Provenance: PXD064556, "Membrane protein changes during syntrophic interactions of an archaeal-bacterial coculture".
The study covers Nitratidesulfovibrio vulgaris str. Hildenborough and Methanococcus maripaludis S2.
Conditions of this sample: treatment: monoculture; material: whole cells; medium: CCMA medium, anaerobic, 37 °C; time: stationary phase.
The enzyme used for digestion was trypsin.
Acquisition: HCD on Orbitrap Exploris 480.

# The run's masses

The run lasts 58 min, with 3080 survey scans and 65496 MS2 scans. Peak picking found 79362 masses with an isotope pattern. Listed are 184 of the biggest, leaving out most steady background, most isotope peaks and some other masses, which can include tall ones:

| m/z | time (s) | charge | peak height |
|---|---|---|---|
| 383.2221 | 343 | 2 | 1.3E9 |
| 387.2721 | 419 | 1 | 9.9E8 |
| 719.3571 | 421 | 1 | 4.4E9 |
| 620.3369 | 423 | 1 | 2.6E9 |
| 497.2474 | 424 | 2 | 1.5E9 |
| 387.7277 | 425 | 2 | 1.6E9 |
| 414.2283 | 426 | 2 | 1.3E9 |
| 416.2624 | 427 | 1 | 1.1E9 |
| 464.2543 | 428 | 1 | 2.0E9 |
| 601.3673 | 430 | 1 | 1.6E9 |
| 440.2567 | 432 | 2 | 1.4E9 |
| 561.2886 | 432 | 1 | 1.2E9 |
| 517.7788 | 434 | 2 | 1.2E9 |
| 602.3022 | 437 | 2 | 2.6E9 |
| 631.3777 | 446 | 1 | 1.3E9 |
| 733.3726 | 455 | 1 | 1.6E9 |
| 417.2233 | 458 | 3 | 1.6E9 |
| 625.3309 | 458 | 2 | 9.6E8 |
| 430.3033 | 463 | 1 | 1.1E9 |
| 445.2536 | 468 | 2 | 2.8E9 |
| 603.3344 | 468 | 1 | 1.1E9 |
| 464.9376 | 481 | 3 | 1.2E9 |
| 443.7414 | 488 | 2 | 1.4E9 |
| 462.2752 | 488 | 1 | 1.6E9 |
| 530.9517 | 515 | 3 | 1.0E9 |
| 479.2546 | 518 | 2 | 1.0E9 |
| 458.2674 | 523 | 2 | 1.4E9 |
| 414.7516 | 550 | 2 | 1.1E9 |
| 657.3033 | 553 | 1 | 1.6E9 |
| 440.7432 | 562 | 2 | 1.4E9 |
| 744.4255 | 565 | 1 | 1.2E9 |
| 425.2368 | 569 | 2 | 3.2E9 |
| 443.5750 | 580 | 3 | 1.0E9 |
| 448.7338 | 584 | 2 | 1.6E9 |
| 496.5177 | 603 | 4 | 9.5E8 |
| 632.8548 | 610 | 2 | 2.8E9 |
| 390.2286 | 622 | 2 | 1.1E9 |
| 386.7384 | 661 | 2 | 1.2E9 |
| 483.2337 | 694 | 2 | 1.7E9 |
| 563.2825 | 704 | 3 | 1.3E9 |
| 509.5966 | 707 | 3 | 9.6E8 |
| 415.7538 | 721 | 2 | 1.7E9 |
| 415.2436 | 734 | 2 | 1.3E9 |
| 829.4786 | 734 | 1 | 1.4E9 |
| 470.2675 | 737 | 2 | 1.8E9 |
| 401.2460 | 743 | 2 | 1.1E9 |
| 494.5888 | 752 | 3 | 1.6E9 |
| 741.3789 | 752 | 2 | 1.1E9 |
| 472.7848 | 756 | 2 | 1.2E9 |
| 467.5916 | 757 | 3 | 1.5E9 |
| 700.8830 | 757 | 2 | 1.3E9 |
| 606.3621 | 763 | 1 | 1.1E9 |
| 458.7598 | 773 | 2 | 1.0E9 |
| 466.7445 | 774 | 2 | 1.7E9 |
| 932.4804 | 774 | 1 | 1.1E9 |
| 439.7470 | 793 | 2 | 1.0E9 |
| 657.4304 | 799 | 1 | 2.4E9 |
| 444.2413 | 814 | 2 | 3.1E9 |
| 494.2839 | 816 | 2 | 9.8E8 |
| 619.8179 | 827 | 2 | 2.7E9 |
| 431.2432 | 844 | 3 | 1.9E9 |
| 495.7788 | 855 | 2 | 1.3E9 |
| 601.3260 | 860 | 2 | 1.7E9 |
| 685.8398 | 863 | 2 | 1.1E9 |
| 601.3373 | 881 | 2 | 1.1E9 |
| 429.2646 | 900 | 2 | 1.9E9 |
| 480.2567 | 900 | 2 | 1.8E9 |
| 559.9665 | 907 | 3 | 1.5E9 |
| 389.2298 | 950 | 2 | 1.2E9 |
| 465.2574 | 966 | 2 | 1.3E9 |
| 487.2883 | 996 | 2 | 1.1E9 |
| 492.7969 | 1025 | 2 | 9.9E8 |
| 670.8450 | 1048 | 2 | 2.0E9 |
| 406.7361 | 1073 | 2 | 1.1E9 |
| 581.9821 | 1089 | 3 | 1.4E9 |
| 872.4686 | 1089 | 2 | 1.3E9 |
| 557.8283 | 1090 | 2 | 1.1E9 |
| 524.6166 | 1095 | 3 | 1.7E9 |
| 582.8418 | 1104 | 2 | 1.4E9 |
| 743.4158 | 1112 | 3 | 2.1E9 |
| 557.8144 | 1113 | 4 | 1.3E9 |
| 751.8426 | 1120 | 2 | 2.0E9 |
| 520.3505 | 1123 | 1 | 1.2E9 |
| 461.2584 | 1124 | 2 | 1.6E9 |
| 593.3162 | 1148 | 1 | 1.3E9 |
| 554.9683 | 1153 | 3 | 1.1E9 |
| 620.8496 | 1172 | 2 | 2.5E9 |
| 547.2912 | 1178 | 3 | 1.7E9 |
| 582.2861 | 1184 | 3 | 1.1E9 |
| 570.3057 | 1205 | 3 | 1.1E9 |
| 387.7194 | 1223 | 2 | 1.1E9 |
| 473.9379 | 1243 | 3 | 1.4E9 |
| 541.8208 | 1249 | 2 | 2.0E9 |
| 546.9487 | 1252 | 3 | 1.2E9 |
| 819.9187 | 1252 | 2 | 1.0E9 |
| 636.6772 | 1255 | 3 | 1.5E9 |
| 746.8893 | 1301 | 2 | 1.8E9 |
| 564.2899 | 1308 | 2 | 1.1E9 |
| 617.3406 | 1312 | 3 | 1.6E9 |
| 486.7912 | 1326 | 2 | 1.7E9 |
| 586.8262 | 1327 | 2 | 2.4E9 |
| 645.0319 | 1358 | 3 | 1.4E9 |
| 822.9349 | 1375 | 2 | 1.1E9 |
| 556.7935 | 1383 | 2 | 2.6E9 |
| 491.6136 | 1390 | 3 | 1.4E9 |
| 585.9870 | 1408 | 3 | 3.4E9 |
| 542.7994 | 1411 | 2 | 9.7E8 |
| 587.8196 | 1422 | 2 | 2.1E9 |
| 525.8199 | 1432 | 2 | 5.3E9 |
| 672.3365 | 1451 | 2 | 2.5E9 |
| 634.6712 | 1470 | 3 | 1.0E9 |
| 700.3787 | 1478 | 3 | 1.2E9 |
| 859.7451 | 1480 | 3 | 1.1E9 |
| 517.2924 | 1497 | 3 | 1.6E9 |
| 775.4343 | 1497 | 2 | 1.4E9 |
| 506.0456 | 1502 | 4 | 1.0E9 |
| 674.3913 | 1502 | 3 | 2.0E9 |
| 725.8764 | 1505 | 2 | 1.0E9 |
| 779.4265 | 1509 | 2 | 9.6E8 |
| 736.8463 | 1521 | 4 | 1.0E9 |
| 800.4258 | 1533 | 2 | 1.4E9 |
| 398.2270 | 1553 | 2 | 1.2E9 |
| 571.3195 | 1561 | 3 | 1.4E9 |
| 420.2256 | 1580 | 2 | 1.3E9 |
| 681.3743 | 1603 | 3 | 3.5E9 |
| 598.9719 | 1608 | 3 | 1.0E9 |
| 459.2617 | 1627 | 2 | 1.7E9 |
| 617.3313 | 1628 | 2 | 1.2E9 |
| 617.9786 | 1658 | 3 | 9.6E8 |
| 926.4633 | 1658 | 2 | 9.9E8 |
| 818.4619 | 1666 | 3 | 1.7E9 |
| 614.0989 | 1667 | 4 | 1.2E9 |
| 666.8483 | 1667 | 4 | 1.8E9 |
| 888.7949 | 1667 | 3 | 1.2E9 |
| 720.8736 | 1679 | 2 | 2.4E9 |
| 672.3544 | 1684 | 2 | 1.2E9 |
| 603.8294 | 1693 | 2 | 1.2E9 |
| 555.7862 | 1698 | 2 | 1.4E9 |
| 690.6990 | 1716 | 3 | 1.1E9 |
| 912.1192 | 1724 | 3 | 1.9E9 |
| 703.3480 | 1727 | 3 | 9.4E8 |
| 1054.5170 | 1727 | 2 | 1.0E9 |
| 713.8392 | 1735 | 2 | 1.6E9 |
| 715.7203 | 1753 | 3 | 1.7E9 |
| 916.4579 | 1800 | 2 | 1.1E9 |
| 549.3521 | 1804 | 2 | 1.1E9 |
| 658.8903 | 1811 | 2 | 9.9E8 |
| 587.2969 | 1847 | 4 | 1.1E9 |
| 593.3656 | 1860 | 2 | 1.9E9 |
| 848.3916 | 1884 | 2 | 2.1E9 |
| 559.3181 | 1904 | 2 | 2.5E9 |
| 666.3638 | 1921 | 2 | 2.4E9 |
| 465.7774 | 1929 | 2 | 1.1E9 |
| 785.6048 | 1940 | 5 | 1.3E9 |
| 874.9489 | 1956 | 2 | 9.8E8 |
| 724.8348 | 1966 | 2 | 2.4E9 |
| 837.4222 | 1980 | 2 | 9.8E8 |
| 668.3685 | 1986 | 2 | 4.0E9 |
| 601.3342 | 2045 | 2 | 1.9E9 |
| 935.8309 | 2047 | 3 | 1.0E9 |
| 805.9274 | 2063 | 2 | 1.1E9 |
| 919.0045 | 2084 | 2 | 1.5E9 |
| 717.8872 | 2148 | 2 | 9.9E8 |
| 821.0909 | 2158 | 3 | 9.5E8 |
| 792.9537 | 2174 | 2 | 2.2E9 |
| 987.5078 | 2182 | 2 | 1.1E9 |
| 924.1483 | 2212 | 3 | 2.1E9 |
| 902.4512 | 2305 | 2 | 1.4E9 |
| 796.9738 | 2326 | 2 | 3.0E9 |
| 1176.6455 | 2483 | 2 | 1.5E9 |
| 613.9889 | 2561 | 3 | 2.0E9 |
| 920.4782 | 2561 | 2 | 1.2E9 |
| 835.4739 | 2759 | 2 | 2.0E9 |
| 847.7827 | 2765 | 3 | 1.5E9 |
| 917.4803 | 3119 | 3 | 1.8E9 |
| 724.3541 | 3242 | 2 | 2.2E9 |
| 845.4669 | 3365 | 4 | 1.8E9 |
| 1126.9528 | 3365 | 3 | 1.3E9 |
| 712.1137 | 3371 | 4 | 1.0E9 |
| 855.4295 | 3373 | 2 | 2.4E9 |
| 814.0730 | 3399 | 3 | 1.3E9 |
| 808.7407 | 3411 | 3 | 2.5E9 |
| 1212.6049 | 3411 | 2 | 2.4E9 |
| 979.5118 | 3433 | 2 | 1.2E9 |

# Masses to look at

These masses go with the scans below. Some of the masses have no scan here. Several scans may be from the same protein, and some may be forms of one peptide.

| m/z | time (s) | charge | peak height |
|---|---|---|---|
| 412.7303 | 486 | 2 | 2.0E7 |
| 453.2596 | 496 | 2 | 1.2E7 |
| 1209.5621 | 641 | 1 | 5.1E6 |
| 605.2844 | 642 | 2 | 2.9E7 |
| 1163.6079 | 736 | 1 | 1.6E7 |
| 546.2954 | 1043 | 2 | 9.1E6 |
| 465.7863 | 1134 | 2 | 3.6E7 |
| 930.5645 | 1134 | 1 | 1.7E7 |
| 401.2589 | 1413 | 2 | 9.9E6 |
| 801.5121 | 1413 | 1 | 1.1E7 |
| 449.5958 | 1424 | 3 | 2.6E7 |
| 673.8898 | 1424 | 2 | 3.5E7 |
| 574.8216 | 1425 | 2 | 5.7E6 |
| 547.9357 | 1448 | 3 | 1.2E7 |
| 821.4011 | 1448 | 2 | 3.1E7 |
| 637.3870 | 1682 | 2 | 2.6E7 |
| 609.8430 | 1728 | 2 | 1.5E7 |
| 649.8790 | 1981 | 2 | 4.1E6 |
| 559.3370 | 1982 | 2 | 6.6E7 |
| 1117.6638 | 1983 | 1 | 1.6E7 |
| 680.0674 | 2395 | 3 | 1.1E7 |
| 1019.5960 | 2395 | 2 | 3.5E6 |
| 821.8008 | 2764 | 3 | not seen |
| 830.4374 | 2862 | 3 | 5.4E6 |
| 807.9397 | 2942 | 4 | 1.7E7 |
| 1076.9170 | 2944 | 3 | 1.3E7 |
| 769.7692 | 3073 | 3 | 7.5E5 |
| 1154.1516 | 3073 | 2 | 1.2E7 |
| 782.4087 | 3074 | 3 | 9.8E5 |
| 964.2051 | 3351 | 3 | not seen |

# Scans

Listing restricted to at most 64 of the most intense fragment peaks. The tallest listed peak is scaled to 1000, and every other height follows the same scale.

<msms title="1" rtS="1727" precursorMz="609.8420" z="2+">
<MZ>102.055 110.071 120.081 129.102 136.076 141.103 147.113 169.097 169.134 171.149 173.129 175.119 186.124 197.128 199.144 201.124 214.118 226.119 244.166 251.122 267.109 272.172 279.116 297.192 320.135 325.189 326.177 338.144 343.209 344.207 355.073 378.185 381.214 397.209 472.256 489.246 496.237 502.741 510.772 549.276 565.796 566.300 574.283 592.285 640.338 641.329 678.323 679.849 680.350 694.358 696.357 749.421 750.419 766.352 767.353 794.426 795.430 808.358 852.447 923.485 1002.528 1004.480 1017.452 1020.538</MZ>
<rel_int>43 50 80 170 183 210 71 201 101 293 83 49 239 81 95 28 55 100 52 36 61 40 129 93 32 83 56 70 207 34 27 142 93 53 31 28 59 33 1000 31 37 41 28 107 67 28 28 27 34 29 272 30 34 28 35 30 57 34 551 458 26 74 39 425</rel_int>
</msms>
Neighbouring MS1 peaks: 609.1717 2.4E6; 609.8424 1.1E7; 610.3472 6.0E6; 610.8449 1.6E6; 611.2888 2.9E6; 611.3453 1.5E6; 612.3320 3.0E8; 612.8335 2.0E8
Ranked matches:
  VVPAGVSLDSFK 0.99
Peak identities:
147.113 → y1+
381.214 → y3+
496.237 → y4+
696.357 → y6+
795.430 → y7+
852.447 → y8+
923.485 → y9+
1020.538 → y10+
510.772 → y10++
199.144 → b2+
129.102 → y1-H2O+
1002.528 → y10-H2O+
171.149 → a2+
141.103 → internal-PA-CO
169.097 → internal-PA
169.134 → internal-VP-CO
173.129 → internal-SL-CO
197.128 → internal-VP
201.124 → internal-SL
226.119 → internal-PAG
325.189 → internal-VPAG
120.081 → imm F

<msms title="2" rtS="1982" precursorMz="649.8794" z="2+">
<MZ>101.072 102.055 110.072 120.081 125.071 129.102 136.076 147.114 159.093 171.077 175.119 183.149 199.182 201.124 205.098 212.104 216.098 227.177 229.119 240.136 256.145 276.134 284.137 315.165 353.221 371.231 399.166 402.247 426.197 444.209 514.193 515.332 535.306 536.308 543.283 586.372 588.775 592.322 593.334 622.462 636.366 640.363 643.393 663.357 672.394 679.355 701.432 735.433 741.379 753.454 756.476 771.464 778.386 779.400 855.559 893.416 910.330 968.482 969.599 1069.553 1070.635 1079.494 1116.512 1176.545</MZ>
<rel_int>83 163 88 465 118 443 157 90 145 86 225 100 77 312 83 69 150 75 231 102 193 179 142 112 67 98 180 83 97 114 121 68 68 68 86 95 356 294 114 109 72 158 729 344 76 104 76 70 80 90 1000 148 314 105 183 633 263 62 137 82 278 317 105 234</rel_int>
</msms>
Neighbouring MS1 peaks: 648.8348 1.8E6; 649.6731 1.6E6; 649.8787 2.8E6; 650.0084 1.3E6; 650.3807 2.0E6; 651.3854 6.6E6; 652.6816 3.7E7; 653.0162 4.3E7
Ranked matches:
  VETNVLGAIINR 0.99
Peak identities:
175.119 → y1+
402.247 → y3+
515.332 → y4+
586.372 → y5+
643.393 → y6+
756.476 → y7+
1070.635 → y10+
229.119 → b2+
444.209 → b4+
543.283 → b5+
426.197 → b4-H2O+
201.124 → a2+
315.165 → internal-TNV
102.055 → imm E

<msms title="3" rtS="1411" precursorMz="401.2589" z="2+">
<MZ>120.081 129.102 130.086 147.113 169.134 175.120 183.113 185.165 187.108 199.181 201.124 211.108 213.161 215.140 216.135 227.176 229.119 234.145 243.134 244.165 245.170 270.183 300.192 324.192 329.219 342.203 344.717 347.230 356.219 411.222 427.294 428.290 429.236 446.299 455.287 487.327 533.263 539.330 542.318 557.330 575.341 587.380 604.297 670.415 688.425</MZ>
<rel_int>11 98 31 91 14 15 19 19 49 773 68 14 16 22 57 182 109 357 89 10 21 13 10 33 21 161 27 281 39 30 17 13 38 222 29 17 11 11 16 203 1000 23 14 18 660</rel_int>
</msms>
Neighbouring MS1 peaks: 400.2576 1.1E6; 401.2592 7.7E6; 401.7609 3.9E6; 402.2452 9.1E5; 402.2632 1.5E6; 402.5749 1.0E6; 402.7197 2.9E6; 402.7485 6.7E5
Ranked matches:
  LLEVLSK 0.99
Peak identities:
147.113 → y1+
234.145 → y2+
347.230 → y3+
446.299 → y4+
575.341 → y5+
688.425 → y6+
344.717 → y6++
227.176 → b2+
356.219 → b3+
455.287 → b4+
129.102 → y1-H2O+
130.086 → y1-NH3+
216.135 → y2-H2O+
329.219 → y3-H2O+
428.290 → y4-H2O+
215.140 → y4-NH3++
557.330 → y5-H2O+
670.415 → y6-H2O+
199.181 → a2+
427.294 → a4+
183.113 → internal-LS-H2O
185.165 → internal-VL-CO
201.124 → internal-LS
211.108 → internal-EV-H2O
213.161 → internal-VL
229.119 → internal-EV
243.134 → internal-LE
300.192 → internal-VLS
324.192 → internal-LEV-H2O
342.203 → internal-LEV
429.236 → internal-EVLS

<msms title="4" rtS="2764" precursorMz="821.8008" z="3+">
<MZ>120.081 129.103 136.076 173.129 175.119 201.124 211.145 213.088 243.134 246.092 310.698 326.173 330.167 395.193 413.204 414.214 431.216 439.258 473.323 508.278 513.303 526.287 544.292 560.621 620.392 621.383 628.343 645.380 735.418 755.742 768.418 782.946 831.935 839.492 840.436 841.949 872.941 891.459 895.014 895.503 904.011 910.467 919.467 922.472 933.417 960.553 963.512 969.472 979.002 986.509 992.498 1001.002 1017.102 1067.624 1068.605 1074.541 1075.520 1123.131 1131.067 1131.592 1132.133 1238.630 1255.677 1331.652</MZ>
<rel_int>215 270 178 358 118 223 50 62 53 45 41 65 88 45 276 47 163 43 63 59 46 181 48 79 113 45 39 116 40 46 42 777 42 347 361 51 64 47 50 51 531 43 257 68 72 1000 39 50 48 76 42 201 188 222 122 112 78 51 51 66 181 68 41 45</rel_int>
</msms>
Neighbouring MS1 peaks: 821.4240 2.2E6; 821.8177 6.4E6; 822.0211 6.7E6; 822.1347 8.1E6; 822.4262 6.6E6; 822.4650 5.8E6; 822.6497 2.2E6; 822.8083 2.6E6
Ranked matches:
  SIETILEIPIVGIVPEDTNVRR 0.99
Peak identities:
175.119 → y1+
645.380 → y5+
986.509 → y8+
1255.677 → y11+
628.343 → y11++
782.946 → y14++
839.492 → y15++
904.011 → y16++
960.553 → y17++
1017.102 → y18++
1067.624 → y19++
1132.133 → y20++
201.124 → b2+
330.167 → b3+
431.216 → b4+
969.472 → y8-NH3+
895.014 → y16-H2O++
895.503 → y16-NH3++
1123.131 → y20-H2O++
413.204 → b4-H2O+
526.287 → b5-H2O+
768.418 → b7-H2O+
173.129 → a2+
211.145 → internal-IP
243.134 → internal-IE
326.173 → internal-VPE
439.258 → internal-IVPE

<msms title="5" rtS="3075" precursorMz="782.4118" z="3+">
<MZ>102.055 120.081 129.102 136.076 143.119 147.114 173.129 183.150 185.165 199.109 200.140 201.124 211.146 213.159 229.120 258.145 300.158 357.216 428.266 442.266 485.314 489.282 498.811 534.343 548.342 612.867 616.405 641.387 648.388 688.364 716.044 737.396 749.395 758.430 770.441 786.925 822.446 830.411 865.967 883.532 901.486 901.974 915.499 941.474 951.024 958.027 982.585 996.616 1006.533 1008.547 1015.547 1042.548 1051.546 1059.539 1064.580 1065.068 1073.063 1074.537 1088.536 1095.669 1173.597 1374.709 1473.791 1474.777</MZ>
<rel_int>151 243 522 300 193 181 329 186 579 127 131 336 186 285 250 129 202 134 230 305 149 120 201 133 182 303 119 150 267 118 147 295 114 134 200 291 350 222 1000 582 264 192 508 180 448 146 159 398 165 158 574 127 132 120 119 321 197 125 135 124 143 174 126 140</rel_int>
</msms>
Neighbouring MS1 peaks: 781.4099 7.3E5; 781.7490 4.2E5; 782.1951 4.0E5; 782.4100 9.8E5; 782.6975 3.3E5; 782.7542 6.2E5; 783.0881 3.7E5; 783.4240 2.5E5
Ranked matches: no confident match

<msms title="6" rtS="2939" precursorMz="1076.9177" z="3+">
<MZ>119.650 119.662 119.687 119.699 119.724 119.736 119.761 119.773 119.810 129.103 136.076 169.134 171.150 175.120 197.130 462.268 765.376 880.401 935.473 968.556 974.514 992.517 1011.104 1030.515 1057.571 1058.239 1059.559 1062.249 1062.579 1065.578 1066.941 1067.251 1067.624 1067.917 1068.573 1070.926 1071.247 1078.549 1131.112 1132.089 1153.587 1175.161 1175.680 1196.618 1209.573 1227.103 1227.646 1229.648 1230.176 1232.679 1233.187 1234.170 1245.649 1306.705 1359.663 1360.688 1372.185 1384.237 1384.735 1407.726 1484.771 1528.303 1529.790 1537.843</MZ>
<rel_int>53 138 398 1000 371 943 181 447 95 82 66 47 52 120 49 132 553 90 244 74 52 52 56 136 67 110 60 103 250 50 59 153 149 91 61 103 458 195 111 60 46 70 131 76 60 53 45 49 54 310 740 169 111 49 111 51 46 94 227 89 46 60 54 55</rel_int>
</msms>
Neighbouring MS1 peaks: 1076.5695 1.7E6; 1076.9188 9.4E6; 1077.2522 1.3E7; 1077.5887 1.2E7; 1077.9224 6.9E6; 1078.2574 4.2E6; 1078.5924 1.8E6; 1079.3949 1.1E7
Ranked matches:
  VVSIANRVETNVLGAIINRVTEDSSELSSR 0.60
  none of these 0.40
Peak identities:
175.120 → y1+
462.268 → y4+
765.376 → y7+
880.401 → y8+
1209.573 → y11+
968.556 → b9+
1175.161 → b22++
1232.679 → b23++
1384.237 → b26++
171.150 → a2+
1071.247 → p-NH3+++
1233.187 → b23++ iso1
1384.735 → b26++ iso1

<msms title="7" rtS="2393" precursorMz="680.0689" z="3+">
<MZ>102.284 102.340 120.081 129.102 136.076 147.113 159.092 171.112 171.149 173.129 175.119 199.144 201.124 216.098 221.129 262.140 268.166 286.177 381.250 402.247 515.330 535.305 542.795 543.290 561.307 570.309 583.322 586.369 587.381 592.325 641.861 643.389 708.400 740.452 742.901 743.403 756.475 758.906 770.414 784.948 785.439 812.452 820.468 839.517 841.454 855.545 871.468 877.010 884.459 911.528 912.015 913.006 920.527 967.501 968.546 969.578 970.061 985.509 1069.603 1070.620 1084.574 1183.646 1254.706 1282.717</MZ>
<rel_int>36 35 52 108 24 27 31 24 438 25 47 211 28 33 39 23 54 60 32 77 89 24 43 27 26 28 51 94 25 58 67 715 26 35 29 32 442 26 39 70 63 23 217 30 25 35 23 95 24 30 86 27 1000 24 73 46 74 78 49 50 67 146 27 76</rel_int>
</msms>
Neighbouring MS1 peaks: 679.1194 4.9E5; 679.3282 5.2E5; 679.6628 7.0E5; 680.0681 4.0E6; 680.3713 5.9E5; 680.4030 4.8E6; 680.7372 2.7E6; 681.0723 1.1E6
Compared with scan 2, this peptide measures about 739.44 Da heavier. The peaks in common include scan 2's y1+, y3+, y4+, y5+, y6+ and y7+. Shifted by that mass: that scan's b2+ to 968.546 (b9+ here), b4+ to 1183.646 (b11+ here), b5+ to 1282.717 (b12+ here).
Ranked matches:
  VVSIANRVETNVLGAIINR 0.99
Peak identities:
175.119 → y1+
402.247 → y3+
515.330 → y4+
586.369 → y5+
643.389 → y6+
756.475 → y7+
855.545 → y8+
969.578 → y9+
784.948 → y14++
820.468 → y15++
877.010 → y16++
920.527 → y17++
970.061 → y18++
199.144 → b2+
286.177 → b3+
839.517 → b8+
968.546 → b9+
1069.603 → b10+
535.305 → b10++
1183.646 → b11+
592.325 → b11++
1282.717 → b12+
641.861 → b12++
911.528 → y17-H2O++
912.015 → y17-NH3++
268.166 → b3-H2O+
381.250 → b4-H2O+
583.322 → b11-H2O++
171.149 → a2+
171.112 → internal-LG
173.129 → internal-SI-CO
201.124 → internal-SI
216.098 → internal-TN

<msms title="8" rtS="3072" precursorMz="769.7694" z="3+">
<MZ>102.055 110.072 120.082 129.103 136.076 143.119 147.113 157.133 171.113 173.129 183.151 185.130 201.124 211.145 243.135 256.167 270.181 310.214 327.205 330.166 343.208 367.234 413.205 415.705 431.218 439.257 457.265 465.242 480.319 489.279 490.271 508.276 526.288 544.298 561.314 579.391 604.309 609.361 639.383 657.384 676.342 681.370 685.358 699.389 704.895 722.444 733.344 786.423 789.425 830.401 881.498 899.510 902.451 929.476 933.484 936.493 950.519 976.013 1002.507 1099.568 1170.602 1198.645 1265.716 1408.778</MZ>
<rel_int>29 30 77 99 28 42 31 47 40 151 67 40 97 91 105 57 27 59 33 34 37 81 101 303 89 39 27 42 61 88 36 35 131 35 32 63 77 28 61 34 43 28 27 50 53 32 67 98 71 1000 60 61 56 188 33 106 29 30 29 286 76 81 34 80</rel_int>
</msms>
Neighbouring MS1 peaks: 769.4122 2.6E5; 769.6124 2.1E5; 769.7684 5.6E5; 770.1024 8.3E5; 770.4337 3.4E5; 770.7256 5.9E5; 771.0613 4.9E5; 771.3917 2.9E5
Relative to scan 4, the neutral mass is about 156.09 Da lighter. Recurring here: that scan's b2+, b3+ and b4+. Shifted by that mass, divided by the ion's charge: scan 4's y5+ to 489.279 (y4+ here), y8+ to 830.401 (y7+ here), y11+ to 1099.568 (y10+ here), y14++ to 704.895 (y13++ here).
Ranked matches:
  SIETILEIPIVGIVPEDTNVR 0.99
Peak identities:
489.279 → y4+
604.309 → y5+
733.344 → y6+
830.401 → y7+
415.705 → y7++
929.476 → y8+
465.242 → y8++
1099.568 → y10+
1198.645 → y11+
1408.778 → y13+
704.895 → y13++
201.124 → b2+
330.166 → b3+
431.218 → b4+
544.298 → b5+
657.384 → b6+
786.423 → b7+
899.510 → b8+
413.205 → b4-H2O+
526.288 → b5-H2O+
881.498 → b8-H2O+
173.129 → a2+
143.119 → internal-GI-CO
171.113 → internal-GI
183.151 → internal-IP-CO
211.145 → internal-IP
243.135 → internal-IE
270.181 → internal-IVG
310.214 → internal-PIV
367.234 → internal-PIVG
439.257 → internal-IVPE
457.265 → internal-IETI
480.319 → internal-PIVGI
579.391 → internal-PIVGIV
102.055 → imm E

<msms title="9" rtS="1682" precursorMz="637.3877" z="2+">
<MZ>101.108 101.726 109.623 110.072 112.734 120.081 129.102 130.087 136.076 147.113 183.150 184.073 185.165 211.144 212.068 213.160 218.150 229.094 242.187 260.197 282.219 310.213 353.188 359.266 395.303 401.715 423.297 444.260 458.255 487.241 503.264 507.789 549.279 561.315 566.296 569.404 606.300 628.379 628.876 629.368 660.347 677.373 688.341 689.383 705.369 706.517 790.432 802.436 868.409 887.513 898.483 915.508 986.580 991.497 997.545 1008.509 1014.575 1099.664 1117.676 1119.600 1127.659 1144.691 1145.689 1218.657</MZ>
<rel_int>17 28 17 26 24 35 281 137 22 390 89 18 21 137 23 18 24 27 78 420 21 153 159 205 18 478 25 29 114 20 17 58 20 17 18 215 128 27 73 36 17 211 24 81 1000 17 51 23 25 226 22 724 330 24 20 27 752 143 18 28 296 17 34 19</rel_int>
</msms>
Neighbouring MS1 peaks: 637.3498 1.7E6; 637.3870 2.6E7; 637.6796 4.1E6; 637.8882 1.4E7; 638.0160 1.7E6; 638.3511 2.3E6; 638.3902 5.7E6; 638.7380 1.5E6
Ranked matches:
  RSSAFGVPIVLK 0.99
Peak identities:
147.113 → y1+
260.197 → y2+
359.266 → y3+
569.404 → y5+
549.279 → b5+
606.300 → b6+
705.369 → b7+
353.188 → b7++
401.715 → b8++
915.508 → b9+
458.255 → b9++
1014.575 → b10+
507.789 → b10++
1127.659 → b11+
129.102 → y1-H2O+
130.087 → y1-NH3+
242.187 → y2-H2O+
688.341 → b7-NH3+
898.483 → b9-NH3+
997.545 → b10-NH3+
677.373 → a7+
887.513 → a9+
986.580 → a10+
1099.664 → a11+
628.379 → p-H2O++
628.876 → p-NH3++
183.150 → internal-PI-CO
185.165 → internal-IV-CO
211.144 → internal-PI
213.160 → internal-IV
310.213 → internal-VPI
423.297 → internal-PIVL
101.108 → imm K
120.081 → imm F

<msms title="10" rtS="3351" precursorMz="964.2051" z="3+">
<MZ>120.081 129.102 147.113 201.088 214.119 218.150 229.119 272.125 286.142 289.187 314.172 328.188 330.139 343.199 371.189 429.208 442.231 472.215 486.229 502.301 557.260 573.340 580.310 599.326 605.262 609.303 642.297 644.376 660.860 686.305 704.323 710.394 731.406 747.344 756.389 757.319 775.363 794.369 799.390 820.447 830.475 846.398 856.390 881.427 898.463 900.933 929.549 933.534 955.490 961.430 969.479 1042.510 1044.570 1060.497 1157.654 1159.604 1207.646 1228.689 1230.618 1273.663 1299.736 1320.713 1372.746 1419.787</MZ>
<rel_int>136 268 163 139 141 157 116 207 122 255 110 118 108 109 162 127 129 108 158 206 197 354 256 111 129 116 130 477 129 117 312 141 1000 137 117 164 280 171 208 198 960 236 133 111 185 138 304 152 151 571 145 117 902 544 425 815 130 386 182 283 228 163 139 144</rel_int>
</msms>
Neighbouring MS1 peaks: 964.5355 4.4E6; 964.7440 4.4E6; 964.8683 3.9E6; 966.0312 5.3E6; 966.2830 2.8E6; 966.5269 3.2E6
Ranked matches:
  EALTAISAAEHLLVVVNPEISSISDALK 0.90
Peak identities:
147.113 → y1+
820.447 → y8+
933.534 → y9+
1159.604 → y11+
580.310 → y11++
1273.663 → y12+
1372.746 → y13+
201.088 → b2+
314.172 → b3+
1207.646 → b12+
1320.713 → b13+
660.860 → b13++
1419.787 → b14+
710.394 → b14++
129.102 → y1-H2O+
1044.570 → y10-H2O+
272.125 → internal-AAE
343.199 → internal-AISA

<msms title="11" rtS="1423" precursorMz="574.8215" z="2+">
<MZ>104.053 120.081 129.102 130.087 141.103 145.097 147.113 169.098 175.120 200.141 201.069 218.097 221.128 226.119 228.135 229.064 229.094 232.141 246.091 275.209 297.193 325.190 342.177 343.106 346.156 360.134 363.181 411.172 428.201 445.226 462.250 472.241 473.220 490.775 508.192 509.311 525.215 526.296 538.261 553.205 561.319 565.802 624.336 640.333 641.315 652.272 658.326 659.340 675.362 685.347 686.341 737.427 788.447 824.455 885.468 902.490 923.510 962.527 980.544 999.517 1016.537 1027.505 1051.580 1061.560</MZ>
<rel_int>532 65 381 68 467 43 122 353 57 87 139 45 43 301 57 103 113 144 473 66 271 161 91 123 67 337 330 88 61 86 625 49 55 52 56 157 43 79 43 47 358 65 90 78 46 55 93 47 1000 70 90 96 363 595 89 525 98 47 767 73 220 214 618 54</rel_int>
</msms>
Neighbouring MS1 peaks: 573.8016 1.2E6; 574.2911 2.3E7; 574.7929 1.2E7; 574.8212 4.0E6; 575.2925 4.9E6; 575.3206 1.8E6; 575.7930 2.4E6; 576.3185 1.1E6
Ranked matches:
  PAGVSLDSFKK 0.99
Peak identities:
147.113 → y1+
275.209 → y2+
509.311 → y4+
624.336 → y5+
737.427 → y6+
824.455 → y7+
980.544 → y9+
490.775 → y9++
1051.580 → y10+
526.296 → y10++
169.098 → b2+
226.119 → b3+
325.190 → b4+
640.333 → b7+
129.102 → y1-H2O+
130.087 → y1-NH3+
962.527 → y9-H2O+
141.103 → a2+
297.193 → a4+
228.135 → internal-AGV
120.081 → imm F

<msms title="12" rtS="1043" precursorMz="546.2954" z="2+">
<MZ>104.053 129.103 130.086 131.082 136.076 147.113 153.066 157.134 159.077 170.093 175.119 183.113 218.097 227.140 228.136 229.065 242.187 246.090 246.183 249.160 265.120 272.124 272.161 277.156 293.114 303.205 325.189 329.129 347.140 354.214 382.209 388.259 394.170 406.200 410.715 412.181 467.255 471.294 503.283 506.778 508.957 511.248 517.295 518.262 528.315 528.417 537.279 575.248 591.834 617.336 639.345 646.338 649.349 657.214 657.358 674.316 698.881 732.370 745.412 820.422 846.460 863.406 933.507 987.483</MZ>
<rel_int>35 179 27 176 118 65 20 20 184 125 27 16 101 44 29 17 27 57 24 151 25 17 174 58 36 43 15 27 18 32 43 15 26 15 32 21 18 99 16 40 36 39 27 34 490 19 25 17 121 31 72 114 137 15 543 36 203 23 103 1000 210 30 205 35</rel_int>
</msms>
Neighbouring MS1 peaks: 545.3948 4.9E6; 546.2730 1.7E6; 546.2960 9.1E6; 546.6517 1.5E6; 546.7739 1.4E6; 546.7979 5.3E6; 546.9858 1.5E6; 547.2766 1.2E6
Ranked matches:
  SAIYEGPAGVK 0.99
Peak identities:
147.113 → y1+
246.183 → y2+
303.205 → y3+
471.294 → y5+
528.315 → y6+
657.358 → y7+
820.422 → y8+
410.715 → y8++
933.507 → y9+
467.255 → y9++
159.077 → b2+
272.161 → b3+
129.103 → y1-H2O+
130.086 → y1-NH3+
639.345 → y7-H2O+
131.082 → a2+
228.136 → internal-AGV
249.160 → internal-IY-CO
265.120 → internal-YE-CO
277.156 → internal-IY
293.114 → internal-YE
325.189 → internal-PAGV
406.200 → internal-IYE
136.076 → imm Y
Likely interfering peptide: NMTVEEQLK (2+), giving b2+ 246.090, b3+ 347.140, y3+ 388.259, b5+ 575.248, y5+ 646.338, y6+ 745.412, y7+ 846.460

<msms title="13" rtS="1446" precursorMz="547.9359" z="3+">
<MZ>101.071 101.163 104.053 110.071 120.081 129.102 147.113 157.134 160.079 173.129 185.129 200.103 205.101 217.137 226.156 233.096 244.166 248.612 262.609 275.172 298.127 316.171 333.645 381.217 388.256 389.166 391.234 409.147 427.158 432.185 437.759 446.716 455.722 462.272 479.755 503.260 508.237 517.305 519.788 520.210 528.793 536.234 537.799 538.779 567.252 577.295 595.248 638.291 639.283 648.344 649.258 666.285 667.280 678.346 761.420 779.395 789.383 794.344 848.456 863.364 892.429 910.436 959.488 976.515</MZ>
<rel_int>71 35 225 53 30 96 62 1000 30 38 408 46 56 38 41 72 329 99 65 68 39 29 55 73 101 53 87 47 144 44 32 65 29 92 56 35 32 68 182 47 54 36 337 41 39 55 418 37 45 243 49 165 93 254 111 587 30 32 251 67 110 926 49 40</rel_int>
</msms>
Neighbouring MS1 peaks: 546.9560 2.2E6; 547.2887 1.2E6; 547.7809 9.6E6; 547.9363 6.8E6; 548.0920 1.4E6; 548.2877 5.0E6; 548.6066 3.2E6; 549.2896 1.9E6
Ranked matches:
  HSDSPAAQSIMELGAK 0.99
Peak identities:
147.113 → y1+
275.172 → y3+
388.256 → y4+
648.344 → y6+
761.420 → y7+
381.217 → y7++
848.456 → y8+
976.515 → y9+
427.158 → b4+
262.609 → b5++
595.248 → b6+
298.127 → b6++
666.285 → b7+
333.645 → b7++
794.344 → b8+
129.102 → y1-H2O+
959.488 → y9-NH3+
479.755 → y9-H2O++
409.147 → b4-H2O+
389.166 → b8-NH3++
863.364 → b9-H2O+
432.185 → b9-H2O++
567.252 → a6+
638.291 → a7+
101.071 → imm Q
104.053 → imm M
110.071 → imm H
Likely interfering peptide: AIMTTDAFPK (2+), giving b2+ 185.129, y2+ 244.166, b3+ 316.171, y3+ 391.234, y4+ 462.272, y5+ 577.295, y6+ 678.346, y7+ 779.395, y8+ 910.436

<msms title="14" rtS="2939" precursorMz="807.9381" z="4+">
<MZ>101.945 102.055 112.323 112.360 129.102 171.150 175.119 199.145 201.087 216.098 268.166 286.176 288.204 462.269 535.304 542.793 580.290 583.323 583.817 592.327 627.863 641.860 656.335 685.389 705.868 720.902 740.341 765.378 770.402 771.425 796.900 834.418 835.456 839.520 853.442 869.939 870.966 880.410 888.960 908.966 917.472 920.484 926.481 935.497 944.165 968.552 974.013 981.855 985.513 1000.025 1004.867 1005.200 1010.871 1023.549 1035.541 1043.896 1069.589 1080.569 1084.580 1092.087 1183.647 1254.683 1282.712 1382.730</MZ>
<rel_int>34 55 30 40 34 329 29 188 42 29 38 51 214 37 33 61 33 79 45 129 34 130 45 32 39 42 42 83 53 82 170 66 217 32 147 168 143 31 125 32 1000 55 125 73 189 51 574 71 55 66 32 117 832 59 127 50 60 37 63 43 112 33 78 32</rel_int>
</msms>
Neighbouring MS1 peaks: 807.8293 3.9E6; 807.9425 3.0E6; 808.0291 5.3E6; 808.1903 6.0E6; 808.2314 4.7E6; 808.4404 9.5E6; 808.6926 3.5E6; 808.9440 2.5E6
Compared with scan 7, this peptide measures about 1190.54 Da heavier. Recurring here: that scan's b8+, b9+, b10++, b11+, b11++, b12+, b12++ and y1+.
Ranked matches:
  VVSIANRVETNVLGAIINRVTEDSSELSSR 0.99
Peak identities:
175.119 → y1+
462.269 → y4+
765.378 → y7+
880.410 → y8+
796.900 → y14++
853.442 → y15++
888.960 → y16++
917.472 → y17++
974.013 → y18++
1023.549 → y19++
1080.569 → y20++
920.484 → y25+++
944.165 → y26+++
981.855 → y27+++
1010.871 → y28+++
1043.896 → y29+++
199.145 → b2+
286.176 → b3+
839.520 → b8+
968.552 → b9+
535.304 → b10++
1183.647 → b11+
592.327 → b11++
1282.712 → b12+
641.860 → b12++
908.966 → y17-NH3++
268.166 → b3-H2O+
583.323 → b11-H2O++
583.817 → b11-NH3++
171.150 → a2+
216.098 → internal-TN
102.055 → imm E

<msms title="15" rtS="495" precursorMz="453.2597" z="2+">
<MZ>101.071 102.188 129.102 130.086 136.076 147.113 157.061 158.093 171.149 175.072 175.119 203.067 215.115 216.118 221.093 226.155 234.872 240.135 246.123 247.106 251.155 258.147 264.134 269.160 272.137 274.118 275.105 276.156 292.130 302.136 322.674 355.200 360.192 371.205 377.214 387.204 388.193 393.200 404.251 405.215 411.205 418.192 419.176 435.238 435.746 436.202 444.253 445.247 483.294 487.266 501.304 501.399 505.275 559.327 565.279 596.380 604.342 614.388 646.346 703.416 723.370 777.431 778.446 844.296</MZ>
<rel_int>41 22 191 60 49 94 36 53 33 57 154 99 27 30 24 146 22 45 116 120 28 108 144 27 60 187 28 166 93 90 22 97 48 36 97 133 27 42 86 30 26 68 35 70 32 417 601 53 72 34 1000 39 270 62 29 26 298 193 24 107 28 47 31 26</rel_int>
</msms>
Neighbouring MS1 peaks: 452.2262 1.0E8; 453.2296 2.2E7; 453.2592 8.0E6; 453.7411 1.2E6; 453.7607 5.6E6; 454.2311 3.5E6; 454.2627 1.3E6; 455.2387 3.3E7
Ranked matches:
  QYIPKEK 0.99
Peak identities:
147.113 → y1+
276.156 → y2+
404.251 → y3+
501.304 → y4+
251.155 → y4++
614.388 → y5+
292.130 → b2+
405.215 → b3+
129.102 → y1-H2O+
130.086 → y1-NH3+
258.147 → y2-H2O+
483.294 → y4-H2O+
596.380 → y5-H2O+
274.118 → b2-H2O+
275.105 → b2-NH3+
387.204 → b3-H2O+
371.205 → b6-H2O++
101.071 → a1+
264.134 → a2+
444.253 → p-H2O++
226.155 → internal-PK
355.200 → internal-PKE
136.076 → imm Y

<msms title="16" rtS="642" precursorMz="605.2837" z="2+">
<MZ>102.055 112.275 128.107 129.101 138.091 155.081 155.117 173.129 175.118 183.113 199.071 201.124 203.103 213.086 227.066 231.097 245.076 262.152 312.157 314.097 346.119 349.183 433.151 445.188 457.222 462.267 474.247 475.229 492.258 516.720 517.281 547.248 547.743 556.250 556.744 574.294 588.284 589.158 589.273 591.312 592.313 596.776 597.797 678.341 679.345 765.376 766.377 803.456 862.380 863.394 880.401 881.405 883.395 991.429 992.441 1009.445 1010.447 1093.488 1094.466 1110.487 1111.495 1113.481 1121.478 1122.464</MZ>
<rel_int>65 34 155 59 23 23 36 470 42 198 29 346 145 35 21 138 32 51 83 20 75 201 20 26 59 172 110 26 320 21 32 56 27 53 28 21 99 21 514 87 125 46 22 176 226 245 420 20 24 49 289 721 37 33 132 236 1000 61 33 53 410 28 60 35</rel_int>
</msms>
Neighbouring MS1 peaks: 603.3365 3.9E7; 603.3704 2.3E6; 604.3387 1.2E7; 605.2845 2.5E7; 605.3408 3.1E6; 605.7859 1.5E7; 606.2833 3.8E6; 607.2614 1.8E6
Compared with scan 14, this peptide measures about 2019.17 Da lighter. The peaks in common include scan 14's y1+, y4+, y7+ and y8+.
Ranked matches:
  VTEDSSELSSR 0.99
Peak identities:
175.118 → y1+
262.152 → y2+
349.183 → y3+
462.267 → y4+
591.312 → y5+
678.341 → y6+
765.376 → y7+
880.401 → y8+
1009.445 → y9+
1110.487 → y10+
201.124 → b2+
445.188 → b4+
862.380 → y8-H2O+
991.429 → y9-H2O+
183.113 → b2-H2O+
312.157 → b3-H2O+
173.129 → a2+
596.776 → p-NH3++
102.055 → imm E

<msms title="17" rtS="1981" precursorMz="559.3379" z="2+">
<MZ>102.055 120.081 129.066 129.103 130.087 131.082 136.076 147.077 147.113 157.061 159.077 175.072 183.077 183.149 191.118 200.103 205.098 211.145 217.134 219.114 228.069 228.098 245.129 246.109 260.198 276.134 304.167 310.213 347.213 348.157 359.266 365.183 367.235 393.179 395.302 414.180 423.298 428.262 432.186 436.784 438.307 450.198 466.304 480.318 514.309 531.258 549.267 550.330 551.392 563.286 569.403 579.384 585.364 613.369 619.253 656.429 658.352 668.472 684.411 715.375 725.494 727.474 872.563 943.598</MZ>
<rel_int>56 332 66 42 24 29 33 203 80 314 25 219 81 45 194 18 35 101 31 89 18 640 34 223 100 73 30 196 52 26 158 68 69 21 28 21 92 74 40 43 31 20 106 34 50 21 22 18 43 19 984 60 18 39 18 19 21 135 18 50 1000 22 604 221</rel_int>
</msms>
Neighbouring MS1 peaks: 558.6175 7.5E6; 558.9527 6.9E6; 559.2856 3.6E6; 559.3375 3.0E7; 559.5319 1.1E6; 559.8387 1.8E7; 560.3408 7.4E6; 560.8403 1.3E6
Relative to scan 9, this peptide measures about 156.10 Da lighter. Shared peaks include that scan's y1+, y2+, y3+ and y5+. Shifted by that mass: scan 9's b5+ to 393.179 (b4+ here), b6+ to 450.198 (b5+ here), b7+ to 549.267 (b6+ here).
Ranked matches:
  SSAFGVPIVLK 0.99
Peak identities:
147.113 → y1+
260.198 → y2+
359.266 → y3+
569.403 → y5+
668.472 → y6+
725.494 → y7+
872.563 → y8+
436.784 → y8++
943.598 → y9+
175.072 → b2+
246.109 → b3+
393.179 → b4+
450.198 → b5+
549.267 → b6+
129.103 → y1-H2O+
130.087 → y1-NH3+
157.061 → b2-H2O+
228.098 → b3-H2O+
432.186 → b5-H2O+
531.258 → b6-H2O+
147.077 → a2+
365.183 → a4+
550.330 → p-H2O++
131.082 → internal-SA-CO
159.077 → internal-SA
183.149 → internal-PI-CO
191.118 → internal-AF-CO
205.098 → internal-FG
211.145 → internal-PI
219.114 → internal-AF
276.134 → internal-AFG
304.167 → internal-FGV
310.213 → internal-VPI
367.235 → internal-GVPI
423.298 → internal-PIVL
120.081 → imm F

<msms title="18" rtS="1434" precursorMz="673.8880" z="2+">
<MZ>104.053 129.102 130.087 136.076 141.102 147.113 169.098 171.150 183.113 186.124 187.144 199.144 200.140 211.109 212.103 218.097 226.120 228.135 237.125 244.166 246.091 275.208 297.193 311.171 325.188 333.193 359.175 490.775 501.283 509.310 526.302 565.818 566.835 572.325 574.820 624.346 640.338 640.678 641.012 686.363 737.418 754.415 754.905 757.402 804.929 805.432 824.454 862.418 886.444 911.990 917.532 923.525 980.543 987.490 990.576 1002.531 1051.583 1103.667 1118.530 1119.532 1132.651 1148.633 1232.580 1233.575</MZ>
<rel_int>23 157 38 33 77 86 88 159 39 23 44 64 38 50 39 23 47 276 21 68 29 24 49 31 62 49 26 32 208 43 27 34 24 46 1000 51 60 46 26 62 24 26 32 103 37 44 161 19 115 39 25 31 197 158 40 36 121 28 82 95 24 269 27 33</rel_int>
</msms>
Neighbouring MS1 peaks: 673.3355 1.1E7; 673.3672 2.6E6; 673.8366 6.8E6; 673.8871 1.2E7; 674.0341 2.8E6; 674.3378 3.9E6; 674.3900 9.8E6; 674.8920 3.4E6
Relative to scan 1, the neutral mass is about 128.09 Da heavier. The peaks in common include that scan's b2+ and y1+. Moved by the same mass: scan 1's y3+ to 509.310 (y4+ here), y6+ to 824.454 (y7+ here), y7+ to 923.525 (y8+ here), y8+ to 980.543 (y9+ here), y9+ to 1051.583 (y10+ here).
Ranked matches:
  VVPAGVSLDSFKK 0.99
Peak identities:
147.113 → y1+
275.208 → y2+
509.310 → y4+
737.418 → y6+
824.454 → y7+
923.525 → y8+
980.543 → y9+
490.775 → y9++
1051.583 → y10+
1148.633 → y11+
574.820 → y11++
199.144 → b2+
129.102 → y1-H2O+
130.087 → y1-NH3+
565.818 → y11-H2O++
171.150 → a2+
141.102 → internal-PA-CO
169.098 → internal-PA
226.120 → internal-PAG
325.188 → internal-VPAG
Likely interfering peptide: INMTEANAPAWK (2+), giving b2+ 228.135, y2+ 333.193, b3+ 359.175, y4+ 501.283, y6+ 686.363, y7+ 757.402, y8+ 886.444, y9+ 987.490, y10+ 1118.530, y11+ 1232.580

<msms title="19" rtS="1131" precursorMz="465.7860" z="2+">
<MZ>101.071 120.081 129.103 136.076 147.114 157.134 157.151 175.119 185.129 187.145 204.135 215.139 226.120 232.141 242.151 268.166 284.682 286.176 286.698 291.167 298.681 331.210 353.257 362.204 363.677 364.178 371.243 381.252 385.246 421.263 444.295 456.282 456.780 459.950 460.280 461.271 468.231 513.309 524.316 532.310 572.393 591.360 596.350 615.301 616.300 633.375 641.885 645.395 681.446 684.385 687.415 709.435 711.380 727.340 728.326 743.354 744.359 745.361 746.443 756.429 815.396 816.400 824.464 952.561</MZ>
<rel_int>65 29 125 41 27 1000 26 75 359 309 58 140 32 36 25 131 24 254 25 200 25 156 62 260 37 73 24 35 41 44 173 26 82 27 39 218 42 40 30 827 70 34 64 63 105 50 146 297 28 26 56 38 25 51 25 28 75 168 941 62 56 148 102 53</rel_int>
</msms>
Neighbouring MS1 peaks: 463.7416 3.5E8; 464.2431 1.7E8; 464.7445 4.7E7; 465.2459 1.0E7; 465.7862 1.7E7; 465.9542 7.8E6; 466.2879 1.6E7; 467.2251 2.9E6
Ranked matches:
  AITIAVASGK 0.99
Peak identities:
147.114 → y1+
204.135 → y2+
291.167 → y3+
362.204 → y4+
461.271 → y5+
532.310 → y6+
645.395 → y7+
746.443 → y8+
185.129 → b2+
286.176 → b3+
129.103 → y1-H2O+
421.263 → y9-H2O++
268.166 → b3-H2O+
381.252 → b4-H2O+
157.134 → a2+
456.780 → p-H2O++
242.151 → internal-AVA
385.246 → internal-TIAV
Likely interfering peptide: LTRPQLDKIVGR (3+), giving y1+ 175.119, b2+ 215.139, y2+ 232.141, y3+ 331.210, b3+ 371.243, y4+ 444.295, y5+ 572.393, b5+ 596.350, y6+ 687.415, b6+ 709.435, b7+ 824.464, b8+ 952.561

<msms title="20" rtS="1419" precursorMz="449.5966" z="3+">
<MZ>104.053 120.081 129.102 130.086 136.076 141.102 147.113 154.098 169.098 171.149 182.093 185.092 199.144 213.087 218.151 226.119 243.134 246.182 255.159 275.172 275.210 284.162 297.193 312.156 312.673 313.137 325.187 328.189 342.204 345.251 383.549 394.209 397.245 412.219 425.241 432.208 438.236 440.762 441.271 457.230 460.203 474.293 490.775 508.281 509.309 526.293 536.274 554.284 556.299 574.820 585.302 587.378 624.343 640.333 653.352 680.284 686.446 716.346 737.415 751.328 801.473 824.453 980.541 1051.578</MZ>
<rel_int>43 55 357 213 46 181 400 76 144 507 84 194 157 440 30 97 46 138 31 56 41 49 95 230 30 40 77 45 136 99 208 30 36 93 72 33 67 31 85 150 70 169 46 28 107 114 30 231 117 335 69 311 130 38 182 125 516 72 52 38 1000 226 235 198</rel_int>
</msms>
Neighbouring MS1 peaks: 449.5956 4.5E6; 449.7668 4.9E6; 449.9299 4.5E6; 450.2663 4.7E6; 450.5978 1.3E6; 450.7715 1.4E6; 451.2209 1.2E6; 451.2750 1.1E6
Same neutral mass as scan 18, at another charge and at about the same time. The peaks in common include that scan's y2+, y4+, y6+, y7+, y9+, y9++, y10+ and y11++.
Ranked matches:
  VVPAGVSLDSFKK 0.99
Peak identities:
147.113 → y1+
275.210 → y2+
509.309 → y4+
255.159 → y4++
624.343 → y5+
312.673 → y5++
737.415 → y6+
824.453 → y7+
980.541 → y9+
490.775 → y9++
1051.578 → y10+
526.293 → y10++
574.820 → y11++
383.549 → y11+++
199.144 → b2+
129.102 → y1-H2O+
130.086 → y1-NH3+
171.149 → a2+
226.119 → internal-PAG
325.187 → internal-VPAG
412.219 → internal-PAGVS
120.081 → imm F

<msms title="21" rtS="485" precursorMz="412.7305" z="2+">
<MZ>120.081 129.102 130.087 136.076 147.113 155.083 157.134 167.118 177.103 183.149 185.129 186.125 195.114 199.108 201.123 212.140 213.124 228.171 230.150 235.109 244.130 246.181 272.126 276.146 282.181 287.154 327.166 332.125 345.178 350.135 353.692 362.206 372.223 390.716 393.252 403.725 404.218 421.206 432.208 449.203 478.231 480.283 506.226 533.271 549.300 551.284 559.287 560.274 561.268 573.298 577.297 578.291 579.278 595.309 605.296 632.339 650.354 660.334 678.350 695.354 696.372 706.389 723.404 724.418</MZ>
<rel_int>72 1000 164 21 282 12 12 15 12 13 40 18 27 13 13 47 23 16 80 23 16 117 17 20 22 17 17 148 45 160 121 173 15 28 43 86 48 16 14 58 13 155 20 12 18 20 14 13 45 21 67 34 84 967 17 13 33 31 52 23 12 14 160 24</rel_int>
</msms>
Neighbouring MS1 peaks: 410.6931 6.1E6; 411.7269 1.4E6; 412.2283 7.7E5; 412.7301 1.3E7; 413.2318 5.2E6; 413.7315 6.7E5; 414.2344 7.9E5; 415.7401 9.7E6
Ranked matches:
  TKDSFVK 0.99
Peak identities:
147.113 → y1+
246.181 → y2+
393.252 → y3+
480.283 → y4+
595.309 → y5+
723.404 → y6+
362.206 → y6++
230.150 → b2+
345.178 → b3+
432.208 → b4+
579.278 → b5+
678.350 → b6+
129.102 → y1-H2O+
130.087 → y1-NH3+
228.171 → y2-H2O+
577.297 → y5-H2O+
353.692 → y6-NH3++
212.140 → b2-H2O+
213.124 → b2-NH3+
327.166 → b3-H2O+
561.268 → b5-H2O+
660.334 → b6-H2O+
551.284 → a5+
650.354 → a6+
403.725 → p-H2O++
404.218 → p-NH3++
235.109 → internal-SF
244.130 → internal-KD
332.125 → internal-DSF-H2O
350.135 → internal-DSF
449.203 → internal-DSFV
478.231 → internal-KDSF
120.081 → imm F

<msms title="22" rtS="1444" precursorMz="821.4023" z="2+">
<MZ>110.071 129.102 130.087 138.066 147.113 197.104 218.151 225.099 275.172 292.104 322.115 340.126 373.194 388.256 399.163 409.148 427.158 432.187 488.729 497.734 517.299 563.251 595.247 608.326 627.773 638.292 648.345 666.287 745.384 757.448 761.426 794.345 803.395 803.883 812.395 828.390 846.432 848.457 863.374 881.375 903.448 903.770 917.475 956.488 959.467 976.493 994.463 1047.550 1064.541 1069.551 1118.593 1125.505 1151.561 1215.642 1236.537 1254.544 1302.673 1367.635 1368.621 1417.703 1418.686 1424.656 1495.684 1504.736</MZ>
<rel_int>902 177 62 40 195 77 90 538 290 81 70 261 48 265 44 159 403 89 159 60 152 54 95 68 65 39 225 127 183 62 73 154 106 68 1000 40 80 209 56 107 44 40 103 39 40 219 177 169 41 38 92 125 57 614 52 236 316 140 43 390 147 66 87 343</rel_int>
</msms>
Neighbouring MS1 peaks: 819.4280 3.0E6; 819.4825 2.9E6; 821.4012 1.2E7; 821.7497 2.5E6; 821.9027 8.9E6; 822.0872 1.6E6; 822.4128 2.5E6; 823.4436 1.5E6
Same neutral mass as scan 13, in a different charge state and at about the same time. Recurring here: that scan's b7+, b8+, y1+, y3+, y4+, y6+, y7+ and y8+.
Ranked matches:
  HSDSPAAQSIMELGAK 0.99
Peak identities:
147.113 → y1+
218.151 → y2+
275.172 → y3+
388.256 → y4+
517.299 → y5+
648.345 → y6+
761.426 → y7+
848.457 → y8+
1047.550 → y10+
1118.593 → y11+
1215.642 → y12+
608.326 → y12++
1302.673 → y13+
1417.703 → y14+
1504.736 → y15+
225.099 → b2+
340.126 → b3+
427.158 → b4+
595.247 → b6+
666.287 → b7+
794.345 → b8+
881.375 → b9+
994.463 → b10+
497.734 → b10++
1125.505 → b11+
563.251 → b11++
1254.544 → b12+
627.773 → b12++
1367.635 → b13+
1424.656 → b14+
1495.684 → b15+
129.102 → y1-H2O+
130.087 → y1-NH3+
322.115 → b3-H2O+
409.148 → b4-H2O+
863.374 → b9-H2O+
432.187 → b9-H2O++
488.729 → b10-H2O++
1236.537 → b12-H2O+
197.104 → a2+
399.163 → a4+
638.292 → a7+
812.395 → p-H2O++
110.071 → imm H

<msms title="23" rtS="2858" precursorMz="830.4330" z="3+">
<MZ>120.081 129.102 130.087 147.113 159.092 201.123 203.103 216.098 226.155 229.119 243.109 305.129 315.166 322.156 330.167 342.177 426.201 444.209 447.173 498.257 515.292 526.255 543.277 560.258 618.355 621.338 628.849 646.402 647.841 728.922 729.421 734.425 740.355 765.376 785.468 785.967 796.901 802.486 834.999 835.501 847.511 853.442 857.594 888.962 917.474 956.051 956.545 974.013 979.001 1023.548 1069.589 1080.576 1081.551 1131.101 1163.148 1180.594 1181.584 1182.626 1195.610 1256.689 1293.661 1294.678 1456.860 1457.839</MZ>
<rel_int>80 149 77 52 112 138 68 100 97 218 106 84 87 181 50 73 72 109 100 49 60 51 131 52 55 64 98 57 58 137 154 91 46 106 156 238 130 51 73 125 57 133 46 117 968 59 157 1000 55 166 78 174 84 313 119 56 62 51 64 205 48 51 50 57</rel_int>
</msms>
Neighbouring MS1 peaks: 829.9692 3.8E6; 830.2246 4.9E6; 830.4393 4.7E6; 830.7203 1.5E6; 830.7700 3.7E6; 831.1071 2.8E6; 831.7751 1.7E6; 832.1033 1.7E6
Relative to scan 14, the neutral mass is about 739.45 Da lighter. Shared peaks include scan 14's y7+, y14++, y15++, y16++, y17++, y18++, y19++ and y20++. Shifted by that mass: that scan's b11+ to 444.209 (b4+ here), b12+ to 543.277 (b5+ here).
Ranked matches:
  VETNVLGAIINRVTEDSSELSSR 0.99
Peak identities:
765.376 → y7+
740.355 → y13++
796.901 → y14++
853.442 → y15++
888.962 → y16++
917.474 → y17++
974.013 → y18++
1023.548 → y19++
1080.576 → y20++
1131.101 → y21++
1195.610 → y22++
229.119 → b2+
330.167 → b3+
444.209 → b4+
543.277 → b5+
426.201 → b4-H2O+
526.255 → b5-NH3+
201.123 → a2+
216.098 → internal-TN
315.166 → internal-TNV

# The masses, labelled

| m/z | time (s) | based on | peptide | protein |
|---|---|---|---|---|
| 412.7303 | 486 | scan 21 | TKDSFVK | Walker type ATPase (Q6LZN1) |
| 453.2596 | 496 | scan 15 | QYIPKEK | Walker type ATPase (Q6LZN1) |
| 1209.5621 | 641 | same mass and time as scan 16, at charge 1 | VTEDSSELSSR | Walker type ATPase (Q6LZN1) |
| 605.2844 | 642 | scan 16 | VTEDSSELSSR | Walker type ATPase (Q6LZN1) |
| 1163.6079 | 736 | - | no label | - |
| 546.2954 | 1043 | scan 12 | SAIYEGPAGVK | Walker type ATPase (Q6LZN1) |
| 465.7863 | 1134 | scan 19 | AITIAVASGK | Walker type ATPase (Q6LZN1) |
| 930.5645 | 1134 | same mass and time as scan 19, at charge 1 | AITIAVASGK | Walker type ATPase (Q6LZN1) |
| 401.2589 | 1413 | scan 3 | LLEVLSK | Walker type ATPase (Q6LZN1) |
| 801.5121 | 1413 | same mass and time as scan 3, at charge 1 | LLEVLSK | Walker type ATPase (Q6LZN1) |
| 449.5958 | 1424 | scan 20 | VVPAGVSLDSFKK | Walker type ATPase (Q6LZN1) |
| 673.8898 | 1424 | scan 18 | VVPAGVSLDSFKK | Walker type ATPase (Q6LZN1) |
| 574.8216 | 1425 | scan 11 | PAGVSLDSFKK | Walker type ATPase (Q6LZN1) |
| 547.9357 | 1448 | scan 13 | HSDSPAAQSIMELGAK | Walker type ATPase (Q6LZN1) |
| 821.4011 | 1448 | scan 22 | HSDSPAAQSIMELGAK | Walker type ATPase (Q6LZN1) |
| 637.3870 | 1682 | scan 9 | RSSAFGVPIVLK | Walker type ATPase (Q6LZN1) |
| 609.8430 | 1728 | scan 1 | VVPAGVSLDSFK | Walker type ATPase (Q6LZN1) |
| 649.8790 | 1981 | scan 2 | VETNVLGAIINR | Walker type ATPase (Q6LZN1) |
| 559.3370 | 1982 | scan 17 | SSAFGVPIVLK | Walker type ATPase (Q6LZN1) |
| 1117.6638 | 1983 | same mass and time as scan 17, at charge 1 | SSAFGVPIVLK | Walker type ATPase (Q6LZN1) |
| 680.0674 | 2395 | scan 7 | VVSIANRVETNVLGAIINR | Walker type ATPase (Q6LZN1) |
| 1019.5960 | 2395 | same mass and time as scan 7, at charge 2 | VVSIANRVETNVLGAIINR | Walker type ATPase (Q6LZN1) |
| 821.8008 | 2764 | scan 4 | SIETILEIPIVGIVPEDTNVRR | Walker type ATPase (Q6LZN1) |
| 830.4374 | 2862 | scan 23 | VETNVLGAIINRVTEDSSELSSR | Walker type ATPase (Q6LZN1) |
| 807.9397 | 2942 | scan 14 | VVSIANRVETNVLGAIINRVTEDSSELSSR | Walker type ATPase (Q6LZN1) |
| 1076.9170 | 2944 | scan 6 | VVSIANRVETNVLGAIINRVTEDSSELSSR (uncertain) | Walker type ATPase (Q6LZN1), if the peptide is right |
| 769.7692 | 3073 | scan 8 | SIETILEIPIVGIVPEDTNVR | Walker type ATPase (Q6LZN1) |
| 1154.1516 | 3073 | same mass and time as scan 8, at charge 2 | SIETILEIPIVGIVPEDTNVR | Walker type ATPase (Q6LZN1) |
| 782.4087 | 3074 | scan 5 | no label | - |
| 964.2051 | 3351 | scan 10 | EALTAISAAEHLLVVVNPEISSISDALK | Walker type ATPase (Q6LZN1) |

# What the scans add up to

- Scans 1, 2, 3, 4, 7, 8, 9, 10, 11, 12, 13, 14, 15, 16, 17, 18, 19, 20, 21, 22 and 23: 19 peptides of Walker type ATPase (MMP0593, Q6LZN1). These scans cover residues 2-11, 71-94, 100-106, 125-231 and 236-249 of its 261 residues. Scan 6 may belong here too.